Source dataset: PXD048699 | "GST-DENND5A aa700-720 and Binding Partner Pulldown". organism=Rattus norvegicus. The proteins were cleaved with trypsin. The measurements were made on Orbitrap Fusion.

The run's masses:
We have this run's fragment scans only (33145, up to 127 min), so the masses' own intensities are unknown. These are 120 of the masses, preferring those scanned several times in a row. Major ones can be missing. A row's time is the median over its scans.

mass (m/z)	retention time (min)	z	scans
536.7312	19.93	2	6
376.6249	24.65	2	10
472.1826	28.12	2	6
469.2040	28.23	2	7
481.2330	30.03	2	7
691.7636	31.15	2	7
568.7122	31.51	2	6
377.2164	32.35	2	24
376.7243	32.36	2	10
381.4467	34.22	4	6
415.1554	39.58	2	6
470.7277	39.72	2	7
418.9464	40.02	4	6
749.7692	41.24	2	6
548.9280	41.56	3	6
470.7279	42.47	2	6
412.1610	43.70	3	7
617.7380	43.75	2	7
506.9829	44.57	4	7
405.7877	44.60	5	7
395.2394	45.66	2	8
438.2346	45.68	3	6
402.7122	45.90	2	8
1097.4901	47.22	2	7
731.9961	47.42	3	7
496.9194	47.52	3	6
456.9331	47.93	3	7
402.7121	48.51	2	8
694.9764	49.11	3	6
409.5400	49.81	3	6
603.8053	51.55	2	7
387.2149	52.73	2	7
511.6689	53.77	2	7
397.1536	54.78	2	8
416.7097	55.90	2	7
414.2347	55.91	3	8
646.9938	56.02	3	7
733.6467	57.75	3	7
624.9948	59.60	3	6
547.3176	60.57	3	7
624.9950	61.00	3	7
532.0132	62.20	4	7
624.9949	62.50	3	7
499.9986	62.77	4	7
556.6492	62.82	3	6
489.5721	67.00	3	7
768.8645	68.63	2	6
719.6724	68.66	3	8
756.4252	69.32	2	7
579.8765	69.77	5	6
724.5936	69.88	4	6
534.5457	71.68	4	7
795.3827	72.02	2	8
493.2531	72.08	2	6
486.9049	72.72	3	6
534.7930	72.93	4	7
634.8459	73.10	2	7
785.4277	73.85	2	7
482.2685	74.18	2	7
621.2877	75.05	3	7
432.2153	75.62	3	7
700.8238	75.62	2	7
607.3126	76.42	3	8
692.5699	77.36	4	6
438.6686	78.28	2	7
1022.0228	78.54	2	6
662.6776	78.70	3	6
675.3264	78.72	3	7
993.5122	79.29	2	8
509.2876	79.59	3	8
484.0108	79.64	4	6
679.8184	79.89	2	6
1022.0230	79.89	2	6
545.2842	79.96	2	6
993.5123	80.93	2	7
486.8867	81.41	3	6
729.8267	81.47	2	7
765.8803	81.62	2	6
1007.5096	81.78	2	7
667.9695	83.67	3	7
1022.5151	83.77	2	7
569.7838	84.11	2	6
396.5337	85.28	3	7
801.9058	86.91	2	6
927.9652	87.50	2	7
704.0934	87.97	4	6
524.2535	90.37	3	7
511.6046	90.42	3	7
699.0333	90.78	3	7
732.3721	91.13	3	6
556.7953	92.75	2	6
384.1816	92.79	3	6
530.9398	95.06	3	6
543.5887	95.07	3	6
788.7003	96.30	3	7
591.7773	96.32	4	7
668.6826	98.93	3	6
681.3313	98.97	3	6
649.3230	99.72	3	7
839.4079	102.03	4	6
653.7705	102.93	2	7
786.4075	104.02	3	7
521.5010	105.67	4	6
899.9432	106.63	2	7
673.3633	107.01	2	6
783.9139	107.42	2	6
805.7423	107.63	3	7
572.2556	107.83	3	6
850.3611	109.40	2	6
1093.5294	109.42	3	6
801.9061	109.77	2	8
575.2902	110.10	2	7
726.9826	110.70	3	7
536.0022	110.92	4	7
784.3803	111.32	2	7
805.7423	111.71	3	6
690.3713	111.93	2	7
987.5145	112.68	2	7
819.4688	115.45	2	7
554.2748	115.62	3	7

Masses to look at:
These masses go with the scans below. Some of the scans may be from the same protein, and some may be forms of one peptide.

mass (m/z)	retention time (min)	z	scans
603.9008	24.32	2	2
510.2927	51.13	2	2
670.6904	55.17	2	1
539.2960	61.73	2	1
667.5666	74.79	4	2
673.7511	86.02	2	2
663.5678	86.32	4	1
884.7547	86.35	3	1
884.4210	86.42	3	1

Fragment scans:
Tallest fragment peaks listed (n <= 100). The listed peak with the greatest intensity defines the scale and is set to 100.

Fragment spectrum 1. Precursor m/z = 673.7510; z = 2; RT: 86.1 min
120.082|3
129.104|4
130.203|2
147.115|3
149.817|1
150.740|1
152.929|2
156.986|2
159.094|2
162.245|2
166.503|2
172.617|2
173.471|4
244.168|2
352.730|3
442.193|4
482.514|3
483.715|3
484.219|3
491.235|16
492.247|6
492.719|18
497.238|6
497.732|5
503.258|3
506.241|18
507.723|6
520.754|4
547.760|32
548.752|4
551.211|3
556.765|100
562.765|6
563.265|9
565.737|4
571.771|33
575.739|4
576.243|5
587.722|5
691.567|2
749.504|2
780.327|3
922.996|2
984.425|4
Marked peaks: none made
First choice: no confident match

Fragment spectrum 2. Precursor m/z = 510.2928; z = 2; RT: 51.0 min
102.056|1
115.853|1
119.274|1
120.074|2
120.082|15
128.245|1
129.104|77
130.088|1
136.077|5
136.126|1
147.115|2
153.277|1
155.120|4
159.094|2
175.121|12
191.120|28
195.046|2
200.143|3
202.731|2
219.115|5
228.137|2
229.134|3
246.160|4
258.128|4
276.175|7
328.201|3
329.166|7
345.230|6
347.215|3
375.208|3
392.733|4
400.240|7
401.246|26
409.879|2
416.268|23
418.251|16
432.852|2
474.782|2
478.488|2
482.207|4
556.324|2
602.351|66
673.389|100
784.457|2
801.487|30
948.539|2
Marked peaks: 175.121 = y1 +R | 246.160 = y2 +A | 345.230 = y3 +V | 416.268 = y4 +A | 602.351 = y5 +W | 673.389 = y6 +A | 801.487 = y7 +K | 401.246 = y7^2 | 474.782 = y8^2 +F | 219.115 = b2 +AF | 347.215 = b3 +K | 418.251 = b4 +A | 229.134 = y2-NH3 | 328.201 = y3-NH3 | 784.457 = y7-NH3 | 392.733 = y7-NH3^2 | 400.240 = b4-H2O | 191.120 = a2 | 200.143 = internal KA | 258.128 = internal AW | 276.175 = internal FK | 329.166 = internal AWA | 120.082 = immonium F | 159.094 = immonium W
First choice: AFKAWAVAR
Assignment confidence: high, 99%

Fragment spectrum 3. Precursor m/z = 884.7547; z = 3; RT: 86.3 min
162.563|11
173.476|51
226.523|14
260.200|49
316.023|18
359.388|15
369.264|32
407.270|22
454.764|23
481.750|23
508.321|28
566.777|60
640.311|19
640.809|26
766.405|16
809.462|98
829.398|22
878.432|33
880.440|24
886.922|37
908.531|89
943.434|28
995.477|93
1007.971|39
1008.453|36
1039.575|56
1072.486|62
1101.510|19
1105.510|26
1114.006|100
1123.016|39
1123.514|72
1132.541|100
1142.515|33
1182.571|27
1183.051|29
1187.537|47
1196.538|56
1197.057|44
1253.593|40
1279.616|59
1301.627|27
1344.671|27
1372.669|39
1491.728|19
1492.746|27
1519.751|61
Marked peaks: 260.200 = y2 +LK | 407.270 = y3 +F | 508.321 = y4 +T | 766.405 = y6 +EE | 880.440 = y7 +N | 995.477 = y8 +D | 1132.541 = y9 +H | 566.777 = y9^2 | 1279.616 = y10 +F | 640.311 = y10^2 | 369.264 = b3 +LVR | 809.462 = b7 | 908.531 = b8 +V | 454.764 = b8^2 | 1039.575 = b9 +M | 1301.627 = b11 +C(+58.01)T | 1372.669 = b12 +A | 1519.751 = b13 +F | 943.434 = b16^2 +HDN | 1007.971 = b17^2 +E | 1072.486 = b18^2 +E | 1123.016 = b19^2 +T | 1196.538 = b20^2 +F | 1182.571 = b10-H2O | 1114.006 = b19-H2O^2 | 1187.537 = b20-H2O^2 | 878.432 = precursor-H2O^3 | 640.809 = y10^2+i | 1123.514 = b19^2+i
First choice: LVRPEVDVMC(+58.01)TAFHDNEETFLK isolated at M+1
Assignment confidence: high, 99%

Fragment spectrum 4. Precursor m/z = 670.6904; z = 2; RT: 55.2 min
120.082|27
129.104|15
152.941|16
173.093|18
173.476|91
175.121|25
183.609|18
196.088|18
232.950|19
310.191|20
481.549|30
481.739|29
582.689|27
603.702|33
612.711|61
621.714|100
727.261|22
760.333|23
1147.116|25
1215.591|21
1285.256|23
Marked peaks: none made
First choice: not identified

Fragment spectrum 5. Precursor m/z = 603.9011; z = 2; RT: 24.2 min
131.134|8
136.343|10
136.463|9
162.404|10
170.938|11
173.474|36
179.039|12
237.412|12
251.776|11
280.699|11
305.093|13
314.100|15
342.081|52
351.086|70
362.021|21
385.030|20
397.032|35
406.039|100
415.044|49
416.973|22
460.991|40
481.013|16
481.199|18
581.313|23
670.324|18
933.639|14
Marked peaks: none made
First choice: no peptide assigned

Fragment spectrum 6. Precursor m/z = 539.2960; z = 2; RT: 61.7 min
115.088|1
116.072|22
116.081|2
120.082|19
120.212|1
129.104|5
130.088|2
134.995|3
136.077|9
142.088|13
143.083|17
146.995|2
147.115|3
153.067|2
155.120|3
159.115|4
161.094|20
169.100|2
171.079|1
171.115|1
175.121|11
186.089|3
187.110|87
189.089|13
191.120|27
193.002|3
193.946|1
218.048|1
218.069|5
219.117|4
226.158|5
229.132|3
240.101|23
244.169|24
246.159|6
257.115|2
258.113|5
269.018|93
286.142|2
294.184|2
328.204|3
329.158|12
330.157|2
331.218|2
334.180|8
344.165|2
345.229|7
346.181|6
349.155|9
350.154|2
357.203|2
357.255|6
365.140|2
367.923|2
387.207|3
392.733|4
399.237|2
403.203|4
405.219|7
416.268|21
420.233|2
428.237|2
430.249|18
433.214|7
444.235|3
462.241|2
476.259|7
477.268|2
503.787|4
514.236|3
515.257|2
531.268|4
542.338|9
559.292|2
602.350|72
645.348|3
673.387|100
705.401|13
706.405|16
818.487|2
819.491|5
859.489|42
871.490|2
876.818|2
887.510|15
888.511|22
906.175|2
Against scan 2, the neutral mass is about 58.01 Da heavier. Shared peaks include that scan's b2, y1, y2, y3, y4, y5 and y6. Shifted by that mass, divided by the ion's charge: scan 2's b3 to 405.219, b4 to 476.259, y7 to 859.489, y7^2 to 430.249, y8^2 to 503.787.
Marked peaks: 175.121 = y1 +R | 246.159 = y2 +A | 345.229 = y3 +V | 416.268 = y4 +A | 602.350 = y5 +W | 673.387 = y6 +A | 859.489 = y7 +K(+58.01) | 430.249 = y7^2 | 503.787 = y8^2 +F | 219.117 = b2 +AF | 405.219 = b3 +K(+58.01) | 476.259 = b4 +A | 229.132 = y2-NH3 | 328.204 = y3-NH3 | 399.237 = y4-NH3 | 387.207 = b3-H2O | 191.120 = a2 | 428.237 = internal AWAV | 120.082 = immonium F
First choice: AFK(+58.01)AWAVAR
Assignment confidence: medium, 75%
Alternatives: other (very low, 25%)

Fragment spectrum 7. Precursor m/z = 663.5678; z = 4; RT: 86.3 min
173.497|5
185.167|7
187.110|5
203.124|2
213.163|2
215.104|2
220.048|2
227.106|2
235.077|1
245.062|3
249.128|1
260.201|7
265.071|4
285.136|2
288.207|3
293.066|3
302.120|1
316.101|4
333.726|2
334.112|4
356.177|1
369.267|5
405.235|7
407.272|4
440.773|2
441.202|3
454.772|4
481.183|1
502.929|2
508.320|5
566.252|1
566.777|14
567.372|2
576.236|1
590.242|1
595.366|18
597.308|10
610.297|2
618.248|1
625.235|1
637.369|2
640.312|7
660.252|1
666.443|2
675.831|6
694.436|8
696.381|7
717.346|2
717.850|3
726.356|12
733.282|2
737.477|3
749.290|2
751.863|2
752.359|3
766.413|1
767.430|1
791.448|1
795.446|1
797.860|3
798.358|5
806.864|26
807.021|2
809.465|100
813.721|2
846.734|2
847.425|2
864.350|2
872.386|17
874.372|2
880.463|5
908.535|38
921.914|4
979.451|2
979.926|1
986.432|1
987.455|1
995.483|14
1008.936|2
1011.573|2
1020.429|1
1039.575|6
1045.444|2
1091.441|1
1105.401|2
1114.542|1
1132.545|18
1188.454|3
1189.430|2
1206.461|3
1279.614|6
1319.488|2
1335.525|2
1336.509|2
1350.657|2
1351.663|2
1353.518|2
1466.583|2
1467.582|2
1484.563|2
Marked peaks: 260.201 = y2 +LK | 407.272 = y3 +F | 508.320 = y4 +T | 637.369 = y5 +E | 766.413 = y6 +E | 880.463 = y7 +N | 995.483 = y8 +D | 1132.545 = y9 +H | 566.777 = y9^2 | 1279.614 = y10 +F | 640.312 = y10^2 | 1350.657 = y11 +A | 675.831 = y11^2 | 726.356 = y12^2 +T | 806.864 = y13^2 +C(+58.01) | 872.386 = y14^2 +M | 921.914 = y15^2 +V | 813.721 = y20^3 | 846.734 = y21^3 +V | 213.163 = b2 +LV | 369.267 = b3 +R | 595.366 = b5 +PE | 694.436 = b6 +V | 809.465 = b7 +D | 405.235 = b7^2 | 908.535 = b8 +V | 454.772 = b8^2 | 1039.575 = b9 +M | 1114.542 = y9-H2O | 717.346 = y12-H2O^2 | 797.860 = y13-H2O^2 | 798.358 = y13-NH3^2 | 791.448 = b7-H2O | 751.863 = b13-NH3^2 | 185.167 = a2 | 567.372 = a5 | 666.443 = a6 | 187.110 = internal VD-CO | 215.104 = internal VD | 227.106 = internal PE | 249.128 = internal TF | 265.071 = internal MC(+58.01)-CO | 293.066 = internal MC(+58.01) | 316.101 = internal C(+58.01)TA-H2O | 334.112 = internal C(+58.01)TA | 356.177 = internal AFH | 441.202 = internal PEVD | 481.183 = internal C(+58.01)TAF | 752.359 = b13-NH3^2+i | 1351.663 = y11+i
First choice: LVRPEVDVMC(+58.01)TAFHDNEETFLK
Assignment confidence: high, 99%

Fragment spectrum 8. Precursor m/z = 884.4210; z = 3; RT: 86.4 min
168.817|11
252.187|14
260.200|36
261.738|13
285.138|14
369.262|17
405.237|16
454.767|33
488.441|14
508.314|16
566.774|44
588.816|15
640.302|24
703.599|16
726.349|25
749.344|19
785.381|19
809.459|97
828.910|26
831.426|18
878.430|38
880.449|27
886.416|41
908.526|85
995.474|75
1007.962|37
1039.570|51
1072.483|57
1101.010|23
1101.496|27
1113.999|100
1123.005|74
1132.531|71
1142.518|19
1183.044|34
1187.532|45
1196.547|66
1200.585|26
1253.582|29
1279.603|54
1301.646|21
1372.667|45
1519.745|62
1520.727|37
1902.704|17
Same neutral mass as scan 7, in a different charge state and at about the same time. Recurring here: scan 7's y4, y7, y8, y9, y9^2, y10, y10^2 and y12^2.
Marked peaks: 260.200 = y2 +LK | 508.314 = y4 +TF | 880.449 = y7 +NEE | 995.474 = y8 +D | 1132.531 = y9 +H | 566.774 = y9^2 | 1279.603 = y10 +F | 640.302 = y10^2 | 726.349 = y12^2 +TA | 369.262 = b3 +LVR | 809.459 = b7 | 405.237 = b7^2 | 908.526 = b8 +V | 454.767 = b8^2 | 1039.570 = b9 +M | 1200.585 = b10 +C(+58.01) | 1301.646 = b11 +T | 1372.667 = b12 +A | 1519.745 = b13 +F | 828.910 = b14^2 +H | 886.416 = b15^2 +D | 1007.962 = b17^2 +NE | 1072.483 = b18^2 +E | 1123.005 = b19^2 +T | 1196.547 = b20^2 +F | 1113.999 = b19-H2O^2 | 1187.532 = b20-H2O^2 | 878.430 = precursor-H2O^3 | 285.138 = internal FH
First choice: LVRPEVDVMC(+58.01)TAFHDNEETFLK
Assignment confidence: high, 99%

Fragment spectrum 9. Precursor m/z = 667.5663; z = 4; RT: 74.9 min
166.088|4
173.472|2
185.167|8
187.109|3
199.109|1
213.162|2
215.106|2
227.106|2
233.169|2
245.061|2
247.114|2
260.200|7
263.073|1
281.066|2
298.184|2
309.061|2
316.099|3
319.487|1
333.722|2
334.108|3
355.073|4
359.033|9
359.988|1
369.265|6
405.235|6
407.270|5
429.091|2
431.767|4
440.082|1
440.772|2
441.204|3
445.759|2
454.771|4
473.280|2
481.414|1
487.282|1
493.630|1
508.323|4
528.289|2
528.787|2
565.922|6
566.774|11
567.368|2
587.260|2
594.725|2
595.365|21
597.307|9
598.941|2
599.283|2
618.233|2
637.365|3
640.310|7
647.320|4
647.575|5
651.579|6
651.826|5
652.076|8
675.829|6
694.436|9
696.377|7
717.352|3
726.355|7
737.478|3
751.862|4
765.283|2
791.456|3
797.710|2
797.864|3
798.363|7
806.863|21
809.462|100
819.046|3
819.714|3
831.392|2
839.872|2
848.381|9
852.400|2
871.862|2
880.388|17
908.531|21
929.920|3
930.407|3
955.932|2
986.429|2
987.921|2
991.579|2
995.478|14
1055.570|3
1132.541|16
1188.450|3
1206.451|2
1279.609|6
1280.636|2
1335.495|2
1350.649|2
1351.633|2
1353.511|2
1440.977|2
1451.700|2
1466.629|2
Relative to scan 7, this peptide measures about 15.99 Da heavier. Recurring here: that scan's y9, y9^2, y10, y10^2, y11, y11^2, y12^2 and y13^2. Moved by the same mass, divided by the ion's charge: scan 7's b9 to 1055.570, y14^2 to 880.388, y15^2 to 929.920, y20^3 to 819.046.
Marked peaks: 260.200 = y2 +LK | 407.270 = y3 +F | 508.323 = y4 +T | 637.365 = y5 +E | 995.478 = y8 +DNE | 1132.541 = y9 +H | 566.774 = y9^2 | 1279.609 = y10 +F | 640.310 = y10^2 | 1350.649 = y11 +A | 675.829 = y11^2 | 1451.700 = y12 +T | 726.355 = y12^2 | 806.863 = y13^2 +C(+58.01) | 880.388 = y14^2 +M(+15.99) | 587.260 = y14^3 | 929.920 = y15^2 +V | 819.046 = y20^3 | 213.162 = b2 +LV | 369.265 = b3 +R | 595.365 = b5 +PE | 298.184 = b5^2 | 694.436 = b6 +V | 809.462 = b7 +D | 405.235 = b7^2 | 908.531 = b8 +V | 454.771 = b8^2 | 1055.570 = b9 +M(+15.99) | 528.289 = b9^2 | 717.352 = y12-H2O^2 | 797.864 = y13-H2O^2 | 848.381 = y14-CH4SO^2 | 871.862 = y14-NH3^2 | 791.456 = b7-H2O | 185.167 = a2 | 567.368 = a5 | 651.579 = precursor-CH4SO^4 | 187.109 = internal VD-CO | 199.109 = internal PE-CO | 215.106 = internal VD | 227.106 = internal PE | 245.061 = internal C(+58.01)T-H2O | 247.114 = internal VM(+15.99) | 263.073 = internal C(+58.01)T | 281.066 = internal M(+15.99)C(+58.01)-CO | 309.061 = internal M(+15.99)C(+58.01) | 316.099 = internal C(+58.01)TA-H2O | 334.108 = internal C(+58.01)TA | 441.204 = internal PEVD | 651.826 = precursor-CH4SO^4+i | 652.076 = precursor-CH4SO^4+2i
First choice: LVRPEVDVM(+15.99)C(+58.01)TAFHDNEETFLK
Assignment confidence: high, 99%

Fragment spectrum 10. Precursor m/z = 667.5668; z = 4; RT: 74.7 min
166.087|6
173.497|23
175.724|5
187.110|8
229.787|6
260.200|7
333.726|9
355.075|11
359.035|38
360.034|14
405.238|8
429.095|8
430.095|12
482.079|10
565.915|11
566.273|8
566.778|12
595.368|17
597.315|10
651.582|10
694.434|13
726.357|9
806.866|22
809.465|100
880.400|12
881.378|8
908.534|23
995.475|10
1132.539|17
The same precursor as scan 9 and at about the same time. The peaks in common include scan 9's b7^2, b8, y2, y8, y9, y9^2, y12^2 and y13^2.
Marked peaks: 260.200 = y2 +LK | 995.475 = y8 | 1132.539 = y9 +H | 566.778 = y9^2 | 726.357 = y12^2 +TAF | 806.866 = y13^2 +C(+58.01) | 595.368 = b5 | 694.434 = b6 +V | 809.465 = b7 +D | 405.238 = b7^2 | 908.534 = b8 +V
First choice: LVRPEVDVM(+15.99)C(+58.01)TAFHDNEETFLK
Assignment confidence: fairly high, 90%

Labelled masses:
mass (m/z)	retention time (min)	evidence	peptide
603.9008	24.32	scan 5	not assigned
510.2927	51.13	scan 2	AFKAWAVAR
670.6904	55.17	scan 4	not assigned
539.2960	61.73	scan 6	AFK(+58.01)AWAVAR (uncertain)
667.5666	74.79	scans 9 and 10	LVRPEVDVM(+15.99)C(+58.01)TAFHDNEETFLK
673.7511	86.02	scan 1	not assigned
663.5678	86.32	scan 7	LVRPEVDVMC(+58.01)TAFHDNEETFLK
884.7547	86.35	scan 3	LVRPEVDVMC(+58.01)TAFHDNEETFLK isolated at M+1
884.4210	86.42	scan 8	LVRPEVDVMC(+58.01)TAFHDNEETFLK